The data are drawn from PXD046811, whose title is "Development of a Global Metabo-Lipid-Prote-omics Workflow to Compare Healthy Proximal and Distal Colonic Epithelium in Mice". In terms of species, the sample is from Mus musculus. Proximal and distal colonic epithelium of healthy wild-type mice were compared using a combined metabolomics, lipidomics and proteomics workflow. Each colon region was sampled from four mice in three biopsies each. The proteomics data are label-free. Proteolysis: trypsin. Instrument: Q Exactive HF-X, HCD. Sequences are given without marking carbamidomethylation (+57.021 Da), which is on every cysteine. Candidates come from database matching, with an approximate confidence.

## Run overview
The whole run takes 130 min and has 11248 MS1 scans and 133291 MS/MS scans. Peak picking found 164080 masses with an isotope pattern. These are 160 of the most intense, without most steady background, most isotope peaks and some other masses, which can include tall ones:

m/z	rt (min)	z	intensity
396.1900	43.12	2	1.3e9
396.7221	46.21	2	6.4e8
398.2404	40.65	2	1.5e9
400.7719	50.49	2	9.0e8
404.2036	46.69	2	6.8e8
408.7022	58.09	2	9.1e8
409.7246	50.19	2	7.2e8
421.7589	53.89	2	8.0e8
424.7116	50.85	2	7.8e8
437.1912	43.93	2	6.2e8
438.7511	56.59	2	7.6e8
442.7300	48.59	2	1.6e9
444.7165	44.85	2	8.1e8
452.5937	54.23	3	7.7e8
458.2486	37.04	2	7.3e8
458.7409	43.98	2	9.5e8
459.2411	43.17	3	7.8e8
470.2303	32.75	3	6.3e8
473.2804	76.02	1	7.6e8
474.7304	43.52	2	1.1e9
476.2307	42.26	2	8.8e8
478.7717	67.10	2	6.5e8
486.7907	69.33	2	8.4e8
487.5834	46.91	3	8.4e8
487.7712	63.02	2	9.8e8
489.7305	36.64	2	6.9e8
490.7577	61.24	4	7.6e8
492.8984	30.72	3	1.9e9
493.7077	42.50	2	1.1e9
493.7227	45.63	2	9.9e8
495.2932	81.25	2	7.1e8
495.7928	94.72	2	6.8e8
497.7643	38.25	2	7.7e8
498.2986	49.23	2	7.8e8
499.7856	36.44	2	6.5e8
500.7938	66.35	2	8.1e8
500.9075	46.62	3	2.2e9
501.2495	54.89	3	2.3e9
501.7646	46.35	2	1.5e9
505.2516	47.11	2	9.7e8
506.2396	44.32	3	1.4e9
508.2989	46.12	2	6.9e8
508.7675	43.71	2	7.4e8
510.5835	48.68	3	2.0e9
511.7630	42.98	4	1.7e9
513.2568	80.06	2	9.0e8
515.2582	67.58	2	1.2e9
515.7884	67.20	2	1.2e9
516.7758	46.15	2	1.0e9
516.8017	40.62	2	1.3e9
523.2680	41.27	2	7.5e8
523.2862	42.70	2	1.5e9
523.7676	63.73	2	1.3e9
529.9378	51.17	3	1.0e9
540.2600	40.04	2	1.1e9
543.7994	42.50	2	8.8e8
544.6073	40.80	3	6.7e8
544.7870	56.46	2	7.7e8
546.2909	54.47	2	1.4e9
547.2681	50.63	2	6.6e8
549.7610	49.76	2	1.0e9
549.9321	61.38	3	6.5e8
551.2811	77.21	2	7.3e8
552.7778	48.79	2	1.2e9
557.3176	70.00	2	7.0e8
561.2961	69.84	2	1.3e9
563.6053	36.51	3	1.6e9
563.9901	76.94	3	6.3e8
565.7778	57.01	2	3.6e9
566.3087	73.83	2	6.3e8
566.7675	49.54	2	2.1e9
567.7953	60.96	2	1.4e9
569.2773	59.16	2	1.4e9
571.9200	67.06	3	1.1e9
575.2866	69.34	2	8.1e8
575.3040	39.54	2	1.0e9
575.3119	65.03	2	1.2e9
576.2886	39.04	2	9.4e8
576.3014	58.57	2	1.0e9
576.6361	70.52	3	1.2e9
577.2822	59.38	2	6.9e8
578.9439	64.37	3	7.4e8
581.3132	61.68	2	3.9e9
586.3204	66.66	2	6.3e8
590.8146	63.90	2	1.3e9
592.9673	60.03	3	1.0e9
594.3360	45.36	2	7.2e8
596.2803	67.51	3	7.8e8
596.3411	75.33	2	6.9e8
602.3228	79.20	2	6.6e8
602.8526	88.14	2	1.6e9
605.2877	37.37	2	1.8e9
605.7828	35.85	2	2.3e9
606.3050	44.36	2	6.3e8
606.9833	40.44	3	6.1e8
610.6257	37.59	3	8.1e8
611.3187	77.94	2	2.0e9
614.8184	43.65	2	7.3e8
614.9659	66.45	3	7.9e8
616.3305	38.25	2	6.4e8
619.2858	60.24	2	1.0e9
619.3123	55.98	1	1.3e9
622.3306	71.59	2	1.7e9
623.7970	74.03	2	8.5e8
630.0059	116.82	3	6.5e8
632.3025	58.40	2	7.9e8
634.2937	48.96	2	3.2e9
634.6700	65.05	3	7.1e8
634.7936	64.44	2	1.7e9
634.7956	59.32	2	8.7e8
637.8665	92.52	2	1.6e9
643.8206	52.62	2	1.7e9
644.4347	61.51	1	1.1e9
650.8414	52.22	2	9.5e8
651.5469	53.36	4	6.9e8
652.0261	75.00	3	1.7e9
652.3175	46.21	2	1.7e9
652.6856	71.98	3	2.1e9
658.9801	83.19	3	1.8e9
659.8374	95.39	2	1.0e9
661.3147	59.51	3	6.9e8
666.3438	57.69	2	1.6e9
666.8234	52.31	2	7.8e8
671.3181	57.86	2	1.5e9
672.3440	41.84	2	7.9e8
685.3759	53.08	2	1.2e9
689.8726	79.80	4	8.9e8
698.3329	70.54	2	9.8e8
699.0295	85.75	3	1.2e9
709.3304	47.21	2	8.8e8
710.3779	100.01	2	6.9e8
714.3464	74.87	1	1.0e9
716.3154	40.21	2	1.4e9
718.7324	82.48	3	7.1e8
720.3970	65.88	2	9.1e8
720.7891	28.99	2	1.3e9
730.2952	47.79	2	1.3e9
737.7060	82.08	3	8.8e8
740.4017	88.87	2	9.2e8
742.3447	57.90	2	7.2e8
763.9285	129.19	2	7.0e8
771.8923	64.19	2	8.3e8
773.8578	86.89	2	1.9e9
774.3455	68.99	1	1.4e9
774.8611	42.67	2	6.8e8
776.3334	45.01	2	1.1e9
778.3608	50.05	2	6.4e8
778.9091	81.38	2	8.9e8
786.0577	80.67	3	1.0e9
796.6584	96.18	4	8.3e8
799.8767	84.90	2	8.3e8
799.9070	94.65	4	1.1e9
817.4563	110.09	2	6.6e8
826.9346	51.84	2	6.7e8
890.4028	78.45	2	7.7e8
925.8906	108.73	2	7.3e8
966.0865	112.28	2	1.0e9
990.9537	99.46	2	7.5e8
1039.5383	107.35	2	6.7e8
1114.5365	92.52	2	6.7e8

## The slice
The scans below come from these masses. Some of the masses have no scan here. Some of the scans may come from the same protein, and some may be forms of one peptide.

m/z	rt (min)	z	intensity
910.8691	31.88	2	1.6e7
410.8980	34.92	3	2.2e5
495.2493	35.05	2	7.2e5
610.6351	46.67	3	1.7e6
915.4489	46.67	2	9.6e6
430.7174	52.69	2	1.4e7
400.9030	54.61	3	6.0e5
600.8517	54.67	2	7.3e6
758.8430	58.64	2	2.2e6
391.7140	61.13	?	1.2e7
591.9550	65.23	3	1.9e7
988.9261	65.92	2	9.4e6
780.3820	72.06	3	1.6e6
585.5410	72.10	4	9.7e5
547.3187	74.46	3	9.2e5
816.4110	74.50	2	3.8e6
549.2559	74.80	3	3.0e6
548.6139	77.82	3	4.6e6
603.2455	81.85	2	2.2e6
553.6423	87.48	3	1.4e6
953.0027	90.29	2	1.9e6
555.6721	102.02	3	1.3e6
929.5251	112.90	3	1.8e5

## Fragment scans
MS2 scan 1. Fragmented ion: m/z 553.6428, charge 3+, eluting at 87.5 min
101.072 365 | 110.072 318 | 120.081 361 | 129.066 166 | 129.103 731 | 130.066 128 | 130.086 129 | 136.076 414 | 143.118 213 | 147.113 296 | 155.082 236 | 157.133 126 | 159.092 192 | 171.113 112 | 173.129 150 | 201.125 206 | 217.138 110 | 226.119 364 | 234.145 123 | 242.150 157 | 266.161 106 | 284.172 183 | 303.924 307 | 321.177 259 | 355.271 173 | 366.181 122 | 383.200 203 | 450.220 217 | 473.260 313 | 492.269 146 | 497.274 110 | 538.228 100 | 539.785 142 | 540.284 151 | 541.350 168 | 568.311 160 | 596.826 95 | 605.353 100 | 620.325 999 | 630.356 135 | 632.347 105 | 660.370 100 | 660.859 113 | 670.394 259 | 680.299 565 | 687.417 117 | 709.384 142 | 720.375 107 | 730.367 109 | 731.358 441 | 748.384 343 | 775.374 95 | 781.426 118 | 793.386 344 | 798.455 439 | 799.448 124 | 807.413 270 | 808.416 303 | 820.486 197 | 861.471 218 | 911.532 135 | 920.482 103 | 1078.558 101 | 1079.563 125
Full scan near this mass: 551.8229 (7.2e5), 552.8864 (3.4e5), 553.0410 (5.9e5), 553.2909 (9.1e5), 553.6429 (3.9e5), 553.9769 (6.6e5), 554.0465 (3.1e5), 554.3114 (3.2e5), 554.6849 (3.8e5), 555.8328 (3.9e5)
Interpretation: KLLWEQLQGLESSK 0.99
Source protein: GRIP1-associated protein 1 (Gripap1, Q8VD04)
Annotated peaks: 147.113 [y1], 234.145 [y2], 321.177 [y3], 450.220 [y4], 620.325 [y6], 748.384 [y7], 861.471 [y8], 355.271 [b3], 541.350 [b4], 670.394 [b5], 798.455 [b6], 911.532 [b7], 605.353 [b10++], 129.103 [y1-H2O], 130.086 [y1-NH3], 730.367 [y7-H2O], 731.358 [y7-NH3], 366.181 [y7-NH3++], 781.426 [b6-NH3], 101.072 [immonium Q], 159.092 [immonium W]

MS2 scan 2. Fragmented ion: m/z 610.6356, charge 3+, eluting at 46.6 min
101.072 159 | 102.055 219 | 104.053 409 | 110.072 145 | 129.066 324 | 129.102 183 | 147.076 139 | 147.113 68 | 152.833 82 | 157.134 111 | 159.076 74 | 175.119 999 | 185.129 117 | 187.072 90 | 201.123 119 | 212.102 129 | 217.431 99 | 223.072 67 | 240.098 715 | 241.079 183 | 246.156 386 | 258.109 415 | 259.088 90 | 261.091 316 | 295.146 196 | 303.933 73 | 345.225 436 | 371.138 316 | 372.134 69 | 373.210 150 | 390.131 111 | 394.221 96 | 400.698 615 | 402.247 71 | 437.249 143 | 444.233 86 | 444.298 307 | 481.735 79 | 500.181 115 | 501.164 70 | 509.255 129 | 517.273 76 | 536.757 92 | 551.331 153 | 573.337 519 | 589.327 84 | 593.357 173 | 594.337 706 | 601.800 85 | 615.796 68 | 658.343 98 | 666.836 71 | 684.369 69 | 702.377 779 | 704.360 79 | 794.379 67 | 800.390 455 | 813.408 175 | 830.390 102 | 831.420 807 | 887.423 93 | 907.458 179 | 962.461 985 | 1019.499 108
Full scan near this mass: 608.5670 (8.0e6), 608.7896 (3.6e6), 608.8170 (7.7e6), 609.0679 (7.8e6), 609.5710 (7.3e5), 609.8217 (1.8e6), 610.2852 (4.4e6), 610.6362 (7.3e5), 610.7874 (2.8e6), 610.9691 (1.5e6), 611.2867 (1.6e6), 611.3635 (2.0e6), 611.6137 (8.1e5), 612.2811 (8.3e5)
Interpretation: DAVEKESALSPGEDVQR 0.90
Source protein: Procollagen C-endopeptidase enhancer 1 (Pcolce, Q61398)
Annotated peaks: 175.119 [y1], 402.247 [y3], 517.273 [y4], 800.390 [y7], 400.698 [y7++], 887.423 [y8], 187.072 [b2], 830.390 [b8], 813.408 [y15-H2O++], 159.076 [a2], 101.072 [immonium Q], 102.055 [immonium E]
Another precursor seems to contribute: EQMEEEVVAR, 2+, precursor 610.29. Ions: 246.156 [y2], 258.109 [b2], 345.225 [y3], 573.337 [y5], 702.377 [y6], 831.420 [y7], 962.461 [y8]

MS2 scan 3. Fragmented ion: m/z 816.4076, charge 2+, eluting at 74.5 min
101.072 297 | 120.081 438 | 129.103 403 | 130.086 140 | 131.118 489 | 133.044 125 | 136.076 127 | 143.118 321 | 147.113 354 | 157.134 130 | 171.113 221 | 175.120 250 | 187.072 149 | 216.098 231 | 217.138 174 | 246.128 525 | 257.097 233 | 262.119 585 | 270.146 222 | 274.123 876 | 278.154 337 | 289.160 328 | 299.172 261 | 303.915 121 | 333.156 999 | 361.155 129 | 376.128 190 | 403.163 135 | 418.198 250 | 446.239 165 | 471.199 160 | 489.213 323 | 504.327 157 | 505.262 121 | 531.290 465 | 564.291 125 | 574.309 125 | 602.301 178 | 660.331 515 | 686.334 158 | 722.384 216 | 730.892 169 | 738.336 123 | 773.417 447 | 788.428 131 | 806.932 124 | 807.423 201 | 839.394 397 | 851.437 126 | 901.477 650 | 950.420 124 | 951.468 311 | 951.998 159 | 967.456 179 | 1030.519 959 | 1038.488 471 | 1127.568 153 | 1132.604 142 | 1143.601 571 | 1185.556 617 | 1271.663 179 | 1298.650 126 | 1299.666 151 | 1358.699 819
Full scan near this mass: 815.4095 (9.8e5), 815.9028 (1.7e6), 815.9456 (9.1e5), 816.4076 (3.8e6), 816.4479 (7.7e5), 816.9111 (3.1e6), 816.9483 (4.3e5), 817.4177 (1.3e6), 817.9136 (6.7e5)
Interpretation: LCSQLEQLELENR 0.99
Source protein: GRIP1-associated protein 1 (Gripap1, Q8VD04)
Annotated peaks: 175.120 [y1], 289.160 [y2], 531.290 [y4], 660.331 [y5], 773.417 [y6], 901.477 [y7], 1030.519 [y8], 1143.601 [y9], 1271.663 [y10], 1358.699 [y11], 274.123 [b2], 361.155 [b3], 489.213 [b4], 602.301 [b5], 471.199 [b4-H2O], 246.128 [a2], 333.156 [a3], 216.098 [int. SQ], 376.128 [int. CSQ], 101.072 [immonium Q], 133.044 [immonium C(cam)]

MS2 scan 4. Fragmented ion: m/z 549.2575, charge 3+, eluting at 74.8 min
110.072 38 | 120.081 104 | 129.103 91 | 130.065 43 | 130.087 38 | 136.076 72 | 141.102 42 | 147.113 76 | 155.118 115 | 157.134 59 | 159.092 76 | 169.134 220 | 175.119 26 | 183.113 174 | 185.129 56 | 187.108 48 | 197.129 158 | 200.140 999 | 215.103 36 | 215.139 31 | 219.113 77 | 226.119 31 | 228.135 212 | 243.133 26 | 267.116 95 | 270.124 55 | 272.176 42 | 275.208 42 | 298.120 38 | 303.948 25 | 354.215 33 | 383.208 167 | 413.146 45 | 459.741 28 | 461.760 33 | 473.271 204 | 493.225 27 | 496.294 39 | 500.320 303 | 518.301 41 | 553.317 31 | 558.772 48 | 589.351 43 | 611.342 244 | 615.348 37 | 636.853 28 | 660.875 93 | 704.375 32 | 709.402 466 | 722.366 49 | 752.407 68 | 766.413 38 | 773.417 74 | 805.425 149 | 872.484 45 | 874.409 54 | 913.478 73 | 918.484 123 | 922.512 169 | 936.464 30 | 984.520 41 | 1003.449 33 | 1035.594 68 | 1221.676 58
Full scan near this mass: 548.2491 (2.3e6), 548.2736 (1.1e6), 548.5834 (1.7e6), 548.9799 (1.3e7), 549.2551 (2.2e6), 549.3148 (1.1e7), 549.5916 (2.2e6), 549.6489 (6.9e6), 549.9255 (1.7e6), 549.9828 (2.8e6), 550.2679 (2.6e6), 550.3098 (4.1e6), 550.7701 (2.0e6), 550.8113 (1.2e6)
Interpretation: EWDVLETECHSLK 0.90
Source protein: Sarcolemmal membrane-associated protein (Slmap, Q3URD3)
Annotated peaks: 147.113 [y1], 874.409 [y7], 1003.449 [y8], 558.772 [y9++], 129.103 [y1-H2O], 130.087 [y1-NH3], 493.225 [y8-H2O++], 298.120 [b2-H2O], 413.146 [b3-H2O], 110.072 [immonium H], 159.092 [immonium W]
Another precursor seems to contribute: NLPVWIGLHDPQKK, 3+, precursor 548.98. Ions: 228.135 [b2], 275.208 [y2], 500.320 [y4], 615.348 [y5], 752.407 [y6], 922.512 [y8], 1035.594 [y9], 1221.676 [y10]

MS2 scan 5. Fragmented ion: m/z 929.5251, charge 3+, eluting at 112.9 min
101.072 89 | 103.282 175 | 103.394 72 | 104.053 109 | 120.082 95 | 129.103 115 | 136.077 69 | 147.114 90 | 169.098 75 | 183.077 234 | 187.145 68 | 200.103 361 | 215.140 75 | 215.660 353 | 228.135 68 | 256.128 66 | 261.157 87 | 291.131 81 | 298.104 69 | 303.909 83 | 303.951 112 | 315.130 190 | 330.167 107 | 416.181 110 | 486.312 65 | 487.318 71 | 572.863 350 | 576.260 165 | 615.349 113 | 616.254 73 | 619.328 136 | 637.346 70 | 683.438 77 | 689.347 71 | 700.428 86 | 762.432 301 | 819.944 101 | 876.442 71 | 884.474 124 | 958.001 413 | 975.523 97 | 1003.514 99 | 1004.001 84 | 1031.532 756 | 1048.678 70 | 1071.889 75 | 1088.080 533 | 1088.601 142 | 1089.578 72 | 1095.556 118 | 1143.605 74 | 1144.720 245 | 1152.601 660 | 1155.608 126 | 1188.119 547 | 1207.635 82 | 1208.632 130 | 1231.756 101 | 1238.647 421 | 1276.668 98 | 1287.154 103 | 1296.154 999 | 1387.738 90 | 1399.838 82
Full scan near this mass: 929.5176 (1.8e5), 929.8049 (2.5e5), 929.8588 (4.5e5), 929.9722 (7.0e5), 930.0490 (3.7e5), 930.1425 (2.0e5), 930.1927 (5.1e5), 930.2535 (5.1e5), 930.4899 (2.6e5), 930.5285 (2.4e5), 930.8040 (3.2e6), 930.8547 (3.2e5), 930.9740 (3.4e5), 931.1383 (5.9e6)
Interpretation: DYGALKDIVINANPASPPLSLLVLHR 0.90
Source protein: Aminoacyl tRNA synthase complex-interacting multifunctional protein 2 (Aimp2, Q8R010)
Annotated peaks: 1144.720 [y10], 572.863 [y10++], 1231.756 [y11], 1399.838 [y13], 700.428 [y13++], 876.442 [b8], 975.523 [b9], 1088.601 [b10], 637.346 [b12++], 1387.738 [b13], 136.077 [immonium Y]

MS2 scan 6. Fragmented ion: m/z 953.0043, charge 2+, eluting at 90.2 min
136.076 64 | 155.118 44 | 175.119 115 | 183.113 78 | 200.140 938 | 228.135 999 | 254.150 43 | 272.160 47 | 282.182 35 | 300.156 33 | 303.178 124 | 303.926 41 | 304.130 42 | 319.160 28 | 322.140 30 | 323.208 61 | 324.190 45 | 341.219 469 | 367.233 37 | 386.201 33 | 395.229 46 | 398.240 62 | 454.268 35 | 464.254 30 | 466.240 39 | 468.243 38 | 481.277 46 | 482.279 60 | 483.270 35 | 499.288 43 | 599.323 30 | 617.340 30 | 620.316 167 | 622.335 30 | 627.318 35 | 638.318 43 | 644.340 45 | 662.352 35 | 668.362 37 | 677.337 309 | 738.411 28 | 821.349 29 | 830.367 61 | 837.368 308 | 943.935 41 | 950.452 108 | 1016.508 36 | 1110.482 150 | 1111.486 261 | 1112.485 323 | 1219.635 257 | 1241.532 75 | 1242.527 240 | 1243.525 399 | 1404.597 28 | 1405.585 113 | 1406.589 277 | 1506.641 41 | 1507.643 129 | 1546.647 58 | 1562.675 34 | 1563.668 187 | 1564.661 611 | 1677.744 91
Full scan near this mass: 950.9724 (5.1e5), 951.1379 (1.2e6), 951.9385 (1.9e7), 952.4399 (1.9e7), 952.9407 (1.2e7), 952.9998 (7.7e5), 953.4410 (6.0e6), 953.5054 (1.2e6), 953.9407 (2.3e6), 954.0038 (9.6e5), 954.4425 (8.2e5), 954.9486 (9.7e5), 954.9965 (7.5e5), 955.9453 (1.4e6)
Interpretation: none found

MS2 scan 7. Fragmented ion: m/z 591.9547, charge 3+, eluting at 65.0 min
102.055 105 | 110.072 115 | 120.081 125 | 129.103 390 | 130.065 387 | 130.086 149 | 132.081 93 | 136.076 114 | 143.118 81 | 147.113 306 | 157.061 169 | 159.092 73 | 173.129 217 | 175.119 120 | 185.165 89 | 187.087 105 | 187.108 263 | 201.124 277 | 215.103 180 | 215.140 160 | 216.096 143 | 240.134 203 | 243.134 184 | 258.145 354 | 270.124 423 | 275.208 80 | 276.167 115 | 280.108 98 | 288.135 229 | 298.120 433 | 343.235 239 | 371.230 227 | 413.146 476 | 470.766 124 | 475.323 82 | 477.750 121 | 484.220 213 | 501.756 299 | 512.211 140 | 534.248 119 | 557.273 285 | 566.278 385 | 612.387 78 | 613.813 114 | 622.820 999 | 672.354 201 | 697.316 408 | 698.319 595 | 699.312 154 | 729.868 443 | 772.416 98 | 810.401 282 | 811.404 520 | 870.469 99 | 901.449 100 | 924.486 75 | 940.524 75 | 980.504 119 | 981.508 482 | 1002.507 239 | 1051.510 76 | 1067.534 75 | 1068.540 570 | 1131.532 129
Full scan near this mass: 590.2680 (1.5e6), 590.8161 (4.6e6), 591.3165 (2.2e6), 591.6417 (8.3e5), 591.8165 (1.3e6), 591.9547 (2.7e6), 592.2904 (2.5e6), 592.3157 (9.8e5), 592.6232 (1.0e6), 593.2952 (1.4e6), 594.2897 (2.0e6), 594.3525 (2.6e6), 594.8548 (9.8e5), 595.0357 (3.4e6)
Relative to scan 4, this peptide measures about 128.09 Da heavier. The peaks in common include that scan's y1. Shifted by that mass, divided by the ion's charge: that scan's y7 to 1002.507 (y8 here), y9++ to 622.820 (y10++ here).
Interpretation: EWDVLETECHSLKK 0.99
Source protein: Sarcolemmal membrane-associated protein (Slmap, Q3URD3)
Annotated peaks: 147.113 [y1], 275.208 [y2], 475.323 [y4], 612.387 [y5], 772.416 [y6], 901.449 [y7], 1002.507 [y8], 501.756 [y8++], 566.278 [y9++], 622.820 [y10++], 672.354 [y11++], 729.868 [y12++], 129.103 [y1-H2O], 130.086 [y1-NH3], 557.273 [y9-H2O++], 613.813 [y10-H2O++], 298.120 [b2-H2O], 413.146 [b3-H2O], 512.211 [b4-H2O], 102.055 [a1], 288.135 [a2], 110.072 [immonium H], 159.092 [immonium W]
Another precursor seems to contribute: ISGLIYEETR, 2+, precursor 590.82. Ions: 175.119 [y1], 201.124 [b2], 258.145 [b3], 276.167 [y2], 371.230 [b4], 697.316 [y5], 810.401 [y6], 980.504 [y8], 1067.534 [y9]

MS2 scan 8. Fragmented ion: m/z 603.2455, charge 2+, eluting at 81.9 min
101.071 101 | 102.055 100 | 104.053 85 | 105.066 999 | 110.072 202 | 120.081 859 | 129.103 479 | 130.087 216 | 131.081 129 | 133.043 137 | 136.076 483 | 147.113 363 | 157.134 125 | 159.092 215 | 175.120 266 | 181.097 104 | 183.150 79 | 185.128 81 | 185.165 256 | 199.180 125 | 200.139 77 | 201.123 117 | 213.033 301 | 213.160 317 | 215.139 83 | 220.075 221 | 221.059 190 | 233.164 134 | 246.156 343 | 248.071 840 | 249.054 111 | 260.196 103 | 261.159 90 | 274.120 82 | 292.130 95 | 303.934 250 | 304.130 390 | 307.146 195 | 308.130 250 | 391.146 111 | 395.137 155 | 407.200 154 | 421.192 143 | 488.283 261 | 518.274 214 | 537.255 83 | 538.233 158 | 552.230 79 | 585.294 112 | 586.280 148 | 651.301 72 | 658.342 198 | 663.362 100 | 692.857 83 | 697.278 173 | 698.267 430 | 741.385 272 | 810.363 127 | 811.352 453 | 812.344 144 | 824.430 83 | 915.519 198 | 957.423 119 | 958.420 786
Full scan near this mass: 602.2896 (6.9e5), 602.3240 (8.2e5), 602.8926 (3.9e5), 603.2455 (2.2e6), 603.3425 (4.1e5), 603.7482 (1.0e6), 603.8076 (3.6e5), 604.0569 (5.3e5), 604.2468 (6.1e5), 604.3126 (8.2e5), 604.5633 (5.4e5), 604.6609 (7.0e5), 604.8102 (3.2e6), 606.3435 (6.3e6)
Interpretation: no confident match

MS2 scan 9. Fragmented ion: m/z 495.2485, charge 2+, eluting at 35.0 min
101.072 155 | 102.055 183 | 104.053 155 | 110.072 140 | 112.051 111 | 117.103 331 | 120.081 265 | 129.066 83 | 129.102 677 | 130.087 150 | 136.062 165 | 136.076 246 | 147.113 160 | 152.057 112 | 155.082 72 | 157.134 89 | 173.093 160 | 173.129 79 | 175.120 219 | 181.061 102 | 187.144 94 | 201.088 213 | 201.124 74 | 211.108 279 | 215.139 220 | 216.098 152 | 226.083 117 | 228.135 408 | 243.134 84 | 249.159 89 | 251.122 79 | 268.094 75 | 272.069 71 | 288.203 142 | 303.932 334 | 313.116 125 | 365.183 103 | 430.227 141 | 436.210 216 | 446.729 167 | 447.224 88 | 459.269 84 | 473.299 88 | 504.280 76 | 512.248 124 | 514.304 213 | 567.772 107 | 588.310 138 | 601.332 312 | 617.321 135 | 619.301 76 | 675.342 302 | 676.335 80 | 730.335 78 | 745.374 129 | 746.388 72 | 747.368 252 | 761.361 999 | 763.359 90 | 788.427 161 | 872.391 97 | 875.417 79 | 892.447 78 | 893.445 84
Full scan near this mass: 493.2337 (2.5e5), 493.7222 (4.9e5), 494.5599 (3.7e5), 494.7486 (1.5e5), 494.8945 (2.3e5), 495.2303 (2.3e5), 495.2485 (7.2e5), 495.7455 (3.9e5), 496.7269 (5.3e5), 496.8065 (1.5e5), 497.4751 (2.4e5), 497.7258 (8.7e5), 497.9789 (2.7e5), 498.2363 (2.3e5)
Interpretation: LEQDLSER 0.90 or VQCSPELR via the M+1 peak 0.10
Source protein: E3 ubiquitin-protein ligase LRSAM1 (Lrsam1, Q80ZI6)
Annotated peaks (top candidate): 175.120 [y1], 504.280 [y4], 619.301 [y5], 747.368 [y6], 243.134 [b2], 730.335 [y6-NH3], 365.183 [y6-H2O++], 215.139 [a2], 101.072 [immonium Q], 102.055 [immonium E]
Another precursor seems to contribute: AELSEGQVR, 2+, precursor 494.76. Ions: 201.088 [b2], 459.269 [y4], 588.310 [y5], 675.342 [y6], 788.427 [y7]

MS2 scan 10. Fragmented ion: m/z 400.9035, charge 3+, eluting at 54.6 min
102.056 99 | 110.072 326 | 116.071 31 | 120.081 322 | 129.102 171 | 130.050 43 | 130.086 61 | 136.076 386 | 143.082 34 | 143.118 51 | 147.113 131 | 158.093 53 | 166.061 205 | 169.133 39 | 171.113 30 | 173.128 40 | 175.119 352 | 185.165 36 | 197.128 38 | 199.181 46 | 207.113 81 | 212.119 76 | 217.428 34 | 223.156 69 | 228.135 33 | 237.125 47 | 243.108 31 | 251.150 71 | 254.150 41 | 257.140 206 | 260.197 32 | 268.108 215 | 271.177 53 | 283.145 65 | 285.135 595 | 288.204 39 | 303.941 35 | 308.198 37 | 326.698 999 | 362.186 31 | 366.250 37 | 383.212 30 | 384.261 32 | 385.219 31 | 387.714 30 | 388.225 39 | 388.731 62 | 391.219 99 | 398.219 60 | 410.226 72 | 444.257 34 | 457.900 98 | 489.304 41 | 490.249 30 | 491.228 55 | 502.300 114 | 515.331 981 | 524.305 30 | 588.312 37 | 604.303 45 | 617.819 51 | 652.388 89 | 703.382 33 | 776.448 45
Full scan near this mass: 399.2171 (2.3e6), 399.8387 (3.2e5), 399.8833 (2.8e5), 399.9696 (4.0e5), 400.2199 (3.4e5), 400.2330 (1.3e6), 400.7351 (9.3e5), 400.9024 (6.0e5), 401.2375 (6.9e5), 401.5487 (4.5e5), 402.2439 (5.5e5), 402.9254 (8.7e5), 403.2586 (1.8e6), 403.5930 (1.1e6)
Interpretation: GKELTGLGNALK 0.90
Source protein: Very long-chain specific acyl-CoA dehydrogenase, mitochondrial (Acadvl, P50544)
Annotated peaks: 147.113 [y1], 260.197 [y2], 502.300 [y5], 308.198 [y6++], 129.102 [y1-H2O], 130.086 [y1-NH3], 102.056 [immonium E]

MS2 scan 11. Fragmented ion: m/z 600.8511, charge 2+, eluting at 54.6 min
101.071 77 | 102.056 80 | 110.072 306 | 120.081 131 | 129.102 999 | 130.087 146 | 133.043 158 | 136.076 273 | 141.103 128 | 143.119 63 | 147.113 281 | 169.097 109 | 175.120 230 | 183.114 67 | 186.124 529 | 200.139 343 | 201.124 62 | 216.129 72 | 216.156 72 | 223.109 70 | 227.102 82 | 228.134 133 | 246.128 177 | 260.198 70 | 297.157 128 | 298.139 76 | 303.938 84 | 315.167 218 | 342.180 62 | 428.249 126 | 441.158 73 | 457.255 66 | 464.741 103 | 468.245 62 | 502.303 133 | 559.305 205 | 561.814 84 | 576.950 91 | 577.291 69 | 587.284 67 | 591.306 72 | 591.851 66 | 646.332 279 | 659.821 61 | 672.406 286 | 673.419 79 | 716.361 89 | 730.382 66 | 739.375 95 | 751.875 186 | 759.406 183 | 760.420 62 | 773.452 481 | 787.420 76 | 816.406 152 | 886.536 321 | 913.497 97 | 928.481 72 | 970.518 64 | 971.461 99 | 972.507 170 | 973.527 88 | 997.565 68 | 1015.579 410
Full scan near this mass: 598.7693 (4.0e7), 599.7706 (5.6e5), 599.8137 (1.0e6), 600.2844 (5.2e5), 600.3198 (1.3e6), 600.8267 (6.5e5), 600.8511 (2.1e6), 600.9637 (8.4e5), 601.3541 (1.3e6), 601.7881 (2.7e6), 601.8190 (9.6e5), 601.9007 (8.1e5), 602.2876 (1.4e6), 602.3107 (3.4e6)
Same neutral mass as scan 10, in a different charge state and at about the same time. Recurring here: that scan's y1, y2 and y5.
Interpretation: GKELTGLGNALK 0.99
Source protein: Very long-chain specific acyl-CoA dehydrogenase, mitochondrial (Acadvl, P50544)
Annotated peaks: 147.113 [y1], 260.198 [y2], 502.303 [y5], 672.406 [y7], 773.452 [y8], 886.536 [y9], 1015.579 [y10], 186.124 [b2], 315.167 [b3], 428.249 [b4], 129.102 [y1-H2O], 130.087 [y1-NH3], 997.565 [y10-H2O], 169.097 [b2-NH3], 297.157 [b3-H2O], 298.139 [b3-NH3], 591.851 [p-H2O++], 228.134 [int. GLG], 342.180 [int. GLGN], 102.056 [immonium E]

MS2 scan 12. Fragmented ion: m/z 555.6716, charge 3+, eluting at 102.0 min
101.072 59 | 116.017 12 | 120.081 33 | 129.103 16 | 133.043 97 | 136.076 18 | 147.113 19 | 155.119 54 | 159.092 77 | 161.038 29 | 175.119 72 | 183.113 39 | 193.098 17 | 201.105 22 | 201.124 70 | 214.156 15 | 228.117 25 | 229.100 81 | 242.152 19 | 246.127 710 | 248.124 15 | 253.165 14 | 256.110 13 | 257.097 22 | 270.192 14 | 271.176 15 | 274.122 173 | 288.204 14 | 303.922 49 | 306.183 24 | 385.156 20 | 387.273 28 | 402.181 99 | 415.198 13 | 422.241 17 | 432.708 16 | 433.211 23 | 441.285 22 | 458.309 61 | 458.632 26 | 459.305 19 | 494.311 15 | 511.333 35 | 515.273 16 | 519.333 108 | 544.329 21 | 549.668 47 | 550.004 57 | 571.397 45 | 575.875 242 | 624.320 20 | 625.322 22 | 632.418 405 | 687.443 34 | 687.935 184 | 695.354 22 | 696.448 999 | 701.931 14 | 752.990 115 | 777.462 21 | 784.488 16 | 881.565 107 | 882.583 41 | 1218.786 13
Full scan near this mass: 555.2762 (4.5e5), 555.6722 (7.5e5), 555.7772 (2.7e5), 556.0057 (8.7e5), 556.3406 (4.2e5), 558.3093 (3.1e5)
Interpretation: CLQLLRPGGVLAVLR 0.99
Source protein: Catechol O-methyltransferase domain-containing protein 1 (Comtd1, Q8BIG7)
Annotated peaks: 175.119 [y1], 288.204 [y2], 387.273 [y3], 458.309 [y4], 571.397 [y5], 881.565 [y9], 441.285 [y9++], 519.333 [y10++], 575.875 [y11++], 632.418 [y12++], 696.448 [y13++], 752.990 [y14++], 274.122 [b2], 402.181 [b3], 270.192 [y2-H2O], 271.176 [y2-NH3], 687.935 [y13-NH3++], 256.110 [b2-H2O], 385.156 [b3-NH3], 133.043 [a1], 246.127 [a2], 549.668 [p-H2O+++], 550.004 [p-NH3+++], 214.156 [int. LQ-CO], 242.152 [int. LQ], 511.333 [int. QLLR], 101.072 [immonium Q]
Another precursor seems to contribute: DLWAAMFQK, 2+, precursor 555.28. Ions: 147.113 [y1], 415.198 [b3], 422.241 [y3], 624.320 [y5], 695.354 [y6]

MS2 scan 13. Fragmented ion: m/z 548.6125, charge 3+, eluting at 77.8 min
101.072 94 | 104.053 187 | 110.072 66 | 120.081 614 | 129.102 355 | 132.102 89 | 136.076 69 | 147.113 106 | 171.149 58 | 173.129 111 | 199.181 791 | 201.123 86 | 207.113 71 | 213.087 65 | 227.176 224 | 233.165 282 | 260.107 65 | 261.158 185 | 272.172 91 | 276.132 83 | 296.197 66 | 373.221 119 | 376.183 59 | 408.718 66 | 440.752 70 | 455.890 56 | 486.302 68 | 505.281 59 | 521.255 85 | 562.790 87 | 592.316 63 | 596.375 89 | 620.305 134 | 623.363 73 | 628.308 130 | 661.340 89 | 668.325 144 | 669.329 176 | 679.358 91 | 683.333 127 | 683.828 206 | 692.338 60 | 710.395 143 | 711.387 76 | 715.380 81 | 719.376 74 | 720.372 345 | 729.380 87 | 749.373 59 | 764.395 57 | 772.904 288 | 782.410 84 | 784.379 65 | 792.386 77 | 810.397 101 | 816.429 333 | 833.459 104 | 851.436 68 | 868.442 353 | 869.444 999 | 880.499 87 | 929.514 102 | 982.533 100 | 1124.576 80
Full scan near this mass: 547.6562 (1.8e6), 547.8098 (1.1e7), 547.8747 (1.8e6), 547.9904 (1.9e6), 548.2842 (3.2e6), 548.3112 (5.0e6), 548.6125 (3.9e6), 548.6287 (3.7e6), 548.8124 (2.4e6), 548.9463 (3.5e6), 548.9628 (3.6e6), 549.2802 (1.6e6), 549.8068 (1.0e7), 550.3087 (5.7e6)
Interpretation: IFQMDEGLSHITPR 0.99
Source protein: Ubiquitin carboxyl-terminal hydrolase 4 (Usp4, P35123)
Annotated peaks: 272.172 [y2], 373.221 [y3], 486.302 [y4], 623.363 [y5], 710.395 [y6], 880.499 [y8], 440.752 [y8++], 505.281 [y9++], 1124.576 [y10], 562.790 [y10++], 628.308 [y11++], 692.338 [y12++], 261.158 [b2], 683.333 [y12-H2O++], 683.828 [y12-NH3++], 233.165 [a2], 101.072 [immonium Q], 104.053 [immonium M], 110.072 [immonium H], 120.081 [immonium F]
Another precursor seems to contribute: GGHVNLTMLGAMQVSK, 3+, precursor 548.29. Ions: 147.113 [y1], 592.316 [y5], 720.372 [y7], 810.397 [b8], 833.459 [y8]

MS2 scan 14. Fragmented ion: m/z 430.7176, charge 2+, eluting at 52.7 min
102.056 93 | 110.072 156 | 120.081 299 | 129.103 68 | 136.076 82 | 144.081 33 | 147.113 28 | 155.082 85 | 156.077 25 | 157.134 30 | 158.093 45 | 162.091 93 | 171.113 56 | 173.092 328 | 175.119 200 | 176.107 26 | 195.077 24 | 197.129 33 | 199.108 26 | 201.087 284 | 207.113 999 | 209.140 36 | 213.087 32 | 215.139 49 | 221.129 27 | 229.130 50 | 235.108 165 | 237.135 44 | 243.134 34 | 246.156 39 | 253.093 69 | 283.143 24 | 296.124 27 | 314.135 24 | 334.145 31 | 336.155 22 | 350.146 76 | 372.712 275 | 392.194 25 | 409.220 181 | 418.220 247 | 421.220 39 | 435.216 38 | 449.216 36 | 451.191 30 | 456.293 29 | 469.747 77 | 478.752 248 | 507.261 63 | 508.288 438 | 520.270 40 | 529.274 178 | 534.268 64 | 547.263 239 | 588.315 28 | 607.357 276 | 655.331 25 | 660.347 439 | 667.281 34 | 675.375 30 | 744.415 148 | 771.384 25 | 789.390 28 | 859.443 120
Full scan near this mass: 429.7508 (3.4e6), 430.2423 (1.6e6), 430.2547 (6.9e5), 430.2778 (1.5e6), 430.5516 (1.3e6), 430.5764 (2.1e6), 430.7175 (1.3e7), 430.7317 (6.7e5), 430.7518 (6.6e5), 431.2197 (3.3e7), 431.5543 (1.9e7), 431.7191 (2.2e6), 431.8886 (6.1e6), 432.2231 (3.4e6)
Interpretation: AELEGWR 0.99
Source protein: Sarcolemmal membrane-associated protein (Slmap, Q3URD3)
Annotated peaks: 175.119 [y1], 418.220 [y3], 547.263 [y4], 660.347 [y5], 789.390 [y6], 201.087 [b2], 158.093 [y1-NH3], 771.384 [y6-H2O], 173.092 [a2], 102.056 [immonium E]
Another precursor seems to contribute: SFTPDHVVYAR, 3+, precursor 431.22. Ions: 235.108 [b2], 246.156 [y2], 336.155 [b3], 409.220 [y3], 508.288 [y4], 607.357 [y5], 744.415 [y6], 859.443 [y7]

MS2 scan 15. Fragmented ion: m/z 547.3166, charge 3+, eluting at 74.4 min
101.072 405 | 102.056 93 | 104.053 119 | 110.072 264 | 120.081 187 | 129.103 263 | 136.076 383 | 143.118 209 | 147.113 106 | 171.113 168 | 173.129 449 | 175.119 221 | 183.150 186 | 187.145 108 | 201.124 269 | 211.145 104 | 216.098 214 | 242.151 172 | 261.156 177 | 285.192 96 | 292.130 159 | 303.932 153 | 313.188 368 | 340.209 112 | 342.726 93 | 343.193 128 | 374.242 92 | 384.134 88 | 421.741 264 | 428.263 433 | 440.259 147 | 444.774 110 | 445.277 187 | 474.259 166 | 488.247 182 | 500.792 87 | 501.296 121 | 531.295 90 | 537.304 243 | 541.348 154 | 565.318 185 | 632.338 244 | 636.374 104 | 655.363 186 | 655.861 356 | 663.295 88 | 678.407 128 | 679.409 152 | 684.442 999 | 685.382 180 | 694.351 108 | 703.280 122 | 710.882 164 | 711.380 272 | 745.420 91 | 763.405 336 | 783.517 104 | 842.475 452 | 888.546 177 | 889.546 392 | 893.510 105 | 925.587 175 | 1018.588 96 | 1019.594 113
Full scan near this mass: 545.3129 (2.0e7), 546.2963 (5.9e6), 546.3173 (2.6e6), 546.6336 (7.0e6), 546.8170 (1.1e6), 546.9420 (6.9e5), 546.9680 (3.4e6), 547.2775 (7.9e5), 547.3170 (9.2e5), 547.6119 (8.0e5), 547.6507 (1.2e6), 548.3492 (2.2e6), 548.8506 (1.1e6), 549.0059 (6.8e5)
Interpretation: LPHSLHIPLSQLER 0.90
Source protein: Adenylyltransferase and sulfurtransferase MOCS3 (Mocs3, A2BDX3)
Annotated peaks: 175.119 [y1], 632.338 [y5], 745.420 [y6], 842.475 [y7], 421.741 [y7++], 211.145 [b2], 685.382 [b6], 343.193 [b6++], 183.150 [a2], 101.072 [immonium Q], 102.056 [immonium E], 110.072 [immonium H]
Another precursor seems to contribute: MDHVYGLSTVYLNK, 3+, precursor 547.28. Ions: 147.113 [y1], 261.156 [y2], 374.242 [y3], 384.134 [b3], 537.304 [y4], 636.374 [y5]

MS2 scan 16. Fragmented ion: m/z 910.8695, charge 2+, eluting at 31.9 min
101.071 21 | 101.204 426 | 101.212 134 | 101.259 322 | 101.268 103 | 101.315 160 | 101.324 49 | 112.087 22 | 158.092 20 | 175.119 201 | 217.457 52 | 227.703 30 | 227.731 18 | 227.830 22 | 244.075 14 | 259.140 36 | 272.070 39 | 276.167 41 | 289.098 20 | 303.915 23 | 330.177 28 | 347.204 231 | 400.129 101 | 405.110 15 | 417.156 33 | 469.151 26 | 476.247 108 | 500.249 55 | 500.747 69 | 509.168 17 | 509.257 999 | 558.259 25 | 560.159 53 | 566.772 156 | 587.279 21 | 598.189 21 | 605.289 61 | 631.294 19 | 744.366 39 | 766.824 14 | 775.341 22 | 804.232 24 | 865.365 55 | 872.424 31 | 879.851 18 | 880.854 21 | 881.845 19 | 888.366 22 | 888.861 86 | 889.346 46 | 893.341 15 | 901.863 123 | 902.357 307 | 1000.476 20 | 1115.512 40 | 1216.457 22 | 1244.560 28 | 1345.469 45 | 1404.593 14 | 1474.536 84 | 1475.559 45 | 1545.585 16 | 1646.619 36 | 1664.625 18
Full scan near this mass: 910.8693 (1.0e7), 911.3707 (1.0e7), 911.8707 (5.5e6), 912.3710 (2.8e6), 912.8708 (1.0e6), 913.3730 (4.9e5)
Interpretation: unknown

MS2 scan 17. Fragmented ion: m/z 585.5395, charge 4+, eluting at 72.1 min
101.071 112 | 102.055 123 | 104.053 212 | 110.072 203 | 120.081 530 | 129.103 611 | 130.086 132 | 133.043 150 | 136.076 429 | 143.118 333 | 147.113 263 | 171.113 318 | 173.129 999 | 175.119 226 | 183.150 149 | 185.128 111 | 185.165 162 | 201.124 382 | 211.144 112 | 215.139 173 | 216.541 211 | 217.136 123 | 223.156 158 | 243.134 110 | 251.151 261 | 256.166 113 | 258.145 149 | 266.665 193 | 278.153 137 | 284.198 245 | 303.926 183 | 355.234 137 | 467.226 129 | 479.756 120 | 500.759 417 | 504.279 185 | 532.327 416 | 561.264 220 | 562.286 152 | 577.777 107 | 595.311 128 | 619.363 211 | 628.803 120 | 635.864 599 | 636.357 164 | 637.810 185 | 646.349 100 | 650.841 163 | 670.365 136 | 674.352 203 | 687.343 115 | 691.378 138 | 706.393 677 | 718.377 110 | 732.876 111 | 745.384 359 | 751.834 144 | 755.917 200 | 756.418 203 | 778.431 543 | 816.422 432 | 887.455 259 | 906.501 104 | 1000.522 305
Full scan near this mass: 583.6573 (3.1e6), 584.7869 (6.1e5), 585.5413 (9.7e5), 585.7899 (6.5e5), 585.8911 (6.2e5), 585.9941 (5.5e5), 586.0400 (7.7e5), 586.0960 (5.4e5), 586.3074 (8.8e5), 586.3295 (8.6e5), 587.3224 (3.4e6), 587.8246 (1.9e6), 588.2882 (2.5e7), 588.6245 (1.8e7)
Interpretation: HITDYKTPESTCSLSSPFLR 0.90
Source protein: Proteasome assembly chaperone 1 (Psmg1, Q9JK23)
Annotated peaks: 175.119 [y1], 532.327 [y4], 266.665 [y4++], 619.363 [y5], 706.393 [y6], 906.501 [y8], 251.151 [b2], 467.226 [b4], 577.777 [b10-H2O++], 628.803 [b11-NH3++], 751.834 [b13-H2O++], 223.156 [a2], 102.055 [immonium E], 110.072 [immonium H], 120.081 [immonium F], 133.043 [immonium C(cam)], 136.076 [immonium Y]
Another precursor seems to contribute: AVLAAAIVDGDR, 2+, precursor 585.83. Ions: 171.113 [b2], 284.198 [b3], 355.234 [b4], 561.264 [y5], 674.352 [y6], 745.384 [y7], 816.422 [y8], 887.455 [y9]

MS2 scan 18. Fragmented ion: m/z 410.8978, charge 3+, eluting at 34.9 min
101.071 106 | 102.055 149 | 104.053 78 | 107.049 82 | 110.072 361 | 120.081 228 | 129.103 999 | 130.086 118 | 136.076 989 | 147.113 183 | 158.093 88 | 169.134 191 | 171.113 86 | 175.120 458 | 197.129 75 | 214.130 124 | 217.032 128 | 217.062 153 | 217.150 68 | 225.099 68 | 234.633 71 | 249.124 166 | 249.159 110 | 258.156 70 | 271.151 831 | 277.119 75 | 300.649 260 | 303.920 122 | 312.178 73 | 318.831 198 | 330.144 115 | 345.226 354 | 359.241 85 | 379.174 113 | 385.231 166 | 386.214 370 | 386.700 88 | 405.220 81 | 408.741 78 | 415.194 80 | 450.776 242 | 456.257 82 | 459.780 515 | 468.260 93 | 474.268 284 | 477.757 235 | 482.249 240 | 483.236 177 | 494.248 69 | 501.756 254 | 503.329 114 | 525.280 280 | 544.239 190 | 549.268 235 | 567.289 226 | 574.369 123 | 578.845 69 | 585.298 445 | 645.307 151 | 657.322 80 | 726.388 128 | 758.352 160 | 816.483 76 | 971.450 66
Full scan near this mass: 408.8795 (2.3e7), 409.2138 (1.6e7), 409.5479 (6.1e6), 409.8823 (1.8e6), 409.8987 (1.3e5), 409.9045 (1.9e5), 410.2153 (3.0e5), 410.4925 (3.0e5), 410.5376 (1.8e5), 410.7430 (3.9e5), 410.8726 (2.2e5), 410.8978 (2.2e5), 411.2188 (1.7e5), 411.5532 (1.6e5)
Interpretation: REEELASLKR 0.90
Source protein: Adenylyltransferase and sulfurtransferase MOCS3 (Mocs3, A2BDX3)
Annotated peaks: 175.120 [y1], 503.329 [y4], 574.369 [y5], 415.194 [b3], 544.239 [b4], 657.322 [b5], 158.093 [y1-NH3], 258.156 [a2], 405.220 [p-NH3+++], 102.055 [immonium E]

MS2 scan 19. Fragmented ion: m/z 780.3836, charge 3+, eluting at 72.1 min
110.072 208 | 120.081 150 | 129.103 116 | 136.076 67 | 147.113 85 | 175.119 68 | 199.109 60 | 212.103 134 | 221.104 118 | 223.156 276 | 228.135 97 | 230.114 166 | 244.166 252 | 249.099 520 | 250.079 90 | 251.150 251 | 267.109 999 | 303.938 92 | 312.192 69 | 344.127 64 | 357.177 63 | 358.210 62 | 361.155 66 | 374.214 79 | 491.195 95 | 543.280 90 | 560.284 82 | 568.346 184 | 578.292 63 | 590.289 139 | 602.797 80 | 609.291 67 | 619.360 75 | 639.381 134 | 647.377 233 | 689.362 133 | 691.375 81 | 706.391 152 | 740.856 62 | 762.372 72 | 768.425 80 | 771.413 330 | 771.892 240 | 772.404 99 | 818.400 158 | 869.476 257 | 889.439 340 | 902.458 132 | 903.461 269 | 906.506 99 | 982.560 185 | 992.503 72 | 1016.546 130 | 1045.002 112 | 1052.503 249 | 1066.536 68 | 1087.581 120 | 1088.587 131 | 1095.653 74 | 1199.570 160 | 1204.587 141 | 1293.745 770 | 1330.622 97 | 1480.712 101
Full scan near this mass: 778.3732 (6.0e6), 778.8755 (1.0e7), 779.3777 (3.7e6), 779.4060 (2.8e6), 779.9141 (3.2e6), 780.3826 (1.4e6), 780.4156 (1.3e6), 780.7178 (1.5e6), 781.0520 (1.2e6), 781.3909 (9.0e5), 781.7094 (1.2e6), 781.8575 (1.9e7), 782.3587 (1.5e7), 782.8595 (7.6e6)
The same neutral mass as scan 17, at another charge and at about the same time. The peaks in common include that scan's b2, y1, y5, y6 and y8.
Interpretation: HITDYKTPESTCSLSSPFLR 0.90
Source protein: Proteasome assembly chaperone 1 (Psmg1, Q9JK23)
Annotated peaks: 175.119 [y1], 619.360 [y5], 706.391 [y6], 906.506 [y8], 1066.536 [y9], 1480.712 [y13], 740.856 [y13++], 1045.002 [y18++], 251.150 [b2], 689.362 [y6-NH3], 223.156 [a2], 110.072 [immonium H], 120.081 [immonium F], 136.076 [immonium Y]

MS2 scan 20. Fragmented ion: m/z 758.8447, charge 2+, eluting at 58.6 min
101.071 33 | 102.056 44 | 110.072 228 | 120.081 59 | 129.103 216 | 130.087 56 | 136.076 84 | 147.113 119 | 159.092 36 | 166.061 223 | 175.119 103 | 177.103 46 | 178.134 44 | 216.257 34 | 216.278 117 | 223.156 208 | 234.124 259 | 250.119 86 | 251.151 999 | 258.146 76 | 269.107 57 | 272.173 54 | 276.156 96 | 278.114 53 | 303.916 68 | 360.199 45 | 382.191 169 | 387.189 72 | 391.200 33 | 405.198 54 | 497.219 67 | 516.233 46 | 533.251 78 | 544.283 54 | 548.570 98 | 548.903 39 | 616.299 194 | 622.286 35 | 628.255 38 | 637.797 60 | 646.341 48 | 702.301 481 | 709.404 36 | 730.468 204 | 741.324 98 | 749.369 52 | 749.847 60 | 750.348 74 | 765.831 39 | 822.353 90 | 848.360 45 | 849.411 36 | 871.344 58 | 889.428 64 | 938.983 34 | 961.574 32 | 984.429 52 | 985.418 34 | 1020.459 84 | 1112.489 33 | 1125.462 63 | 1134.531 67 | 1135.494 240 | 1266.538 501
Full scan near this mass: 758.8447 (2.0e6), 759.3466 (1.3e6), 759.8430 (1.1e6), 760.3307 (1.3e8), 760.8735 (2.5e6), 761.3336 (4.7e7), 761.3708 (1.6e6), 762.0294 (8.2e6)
Interpretation: LHMDMENLQEEK 0.99
Source protein: Sarcolemmal membrane-associated protein (Slmap, Q3URD3)
Annotated peaks: 147.113 [y1], 276.156 [y2], 405.198 [y3], 533.251 [y4], 646.341 [y5], 889.428 [y7], 1020.459 [y8], 1135.494 [y9], 1266.538 [y10], 702.301 [y11++], 251.151 [b2], 382.191 [b3], 497.219 [b4], 628.255 [b5], 871.344 [b7], 984.429 [b8], 1112.489 [b9], 129.103 [y1-H2O], 130.087 [y1-NH3], 258.146 [y2-H2O], 387.189 [y3-H2O], 516.233 [y4-NH3], 223.156 [a2], 269.107 [int. HM], 101.071 [immonium Q], 102.056 [immonium E], 110.072 [immonium H]

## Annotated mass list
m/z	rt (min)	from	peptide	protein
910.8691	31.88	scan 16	unknown	-
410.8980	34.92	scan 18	REEELASLKR	Mocs3
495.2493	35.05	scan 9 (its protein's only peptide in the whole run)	LEQDLSER	Lrsam1 (rests on one peptide)
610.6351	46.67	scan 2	DAVEKESALSPGEDVQR	Pcolce
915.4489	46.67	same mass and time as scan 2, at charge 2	DAVEKESALSPGEDVQR	Pcolce
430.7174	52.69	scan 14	AELEGWR	Slmap
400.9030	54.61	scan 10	GKELTGLGNALK	Acadvl
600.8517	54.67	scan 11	GKELTGLGNALK	Acadvl
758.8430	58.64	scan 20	LHMDMENLQEEK	Slmap
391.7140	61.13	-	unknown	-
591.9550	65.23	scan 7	EWDVLETECHSLKK	Slmap
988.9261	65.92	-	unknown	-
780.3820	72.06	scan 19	HITDYKTPESTCSLSSPFLR	Psmg1
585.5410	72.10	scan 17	HITDYKTPESTCSLSSPFLR	Psmg1
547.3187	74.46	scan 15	LPHSLHIPLSQLER	Mocs3
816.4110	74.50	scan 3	LCSQLEQLELENR	Gripap1
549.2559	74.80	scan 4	EWDVLETECHSLK	Slmap
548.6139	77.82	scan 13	IFQMDEGLSHITPR	Usp4
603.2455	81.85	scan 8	unknown	-
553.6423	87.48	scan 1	KLLWEQLQGLESSK	Gripap1
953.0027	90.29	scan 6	unknown	-
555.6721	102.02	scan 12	CLQLLRPGGVLAVLR	Comtd1
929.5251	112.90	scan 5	DYGALKDIVINANPASPPLSLLVLHR	Aimp2

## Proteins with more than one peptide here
- Scans 1 and 3: 2 peptides of GRIP1-associated protein 1 (Gripap1, Q8VD04). These scans cover residues 103-115 and 200-213 of its 806 residues.
- Scans 4, 7, 14 and 20: 4 peptides of Sarcolemmal membrane-associated protein (Slmap, Q3URD3). These scans cover residues 572-583, 631-637 and 682-695 of its 845 residues.
- Scans 15 and 18: 2 peptides of Adenylyltransferase and sulfurtransferase MOCS3 (Mocs3, A2BDX3). These scans cover residues 17-26 and 367-380 of its 460 residues.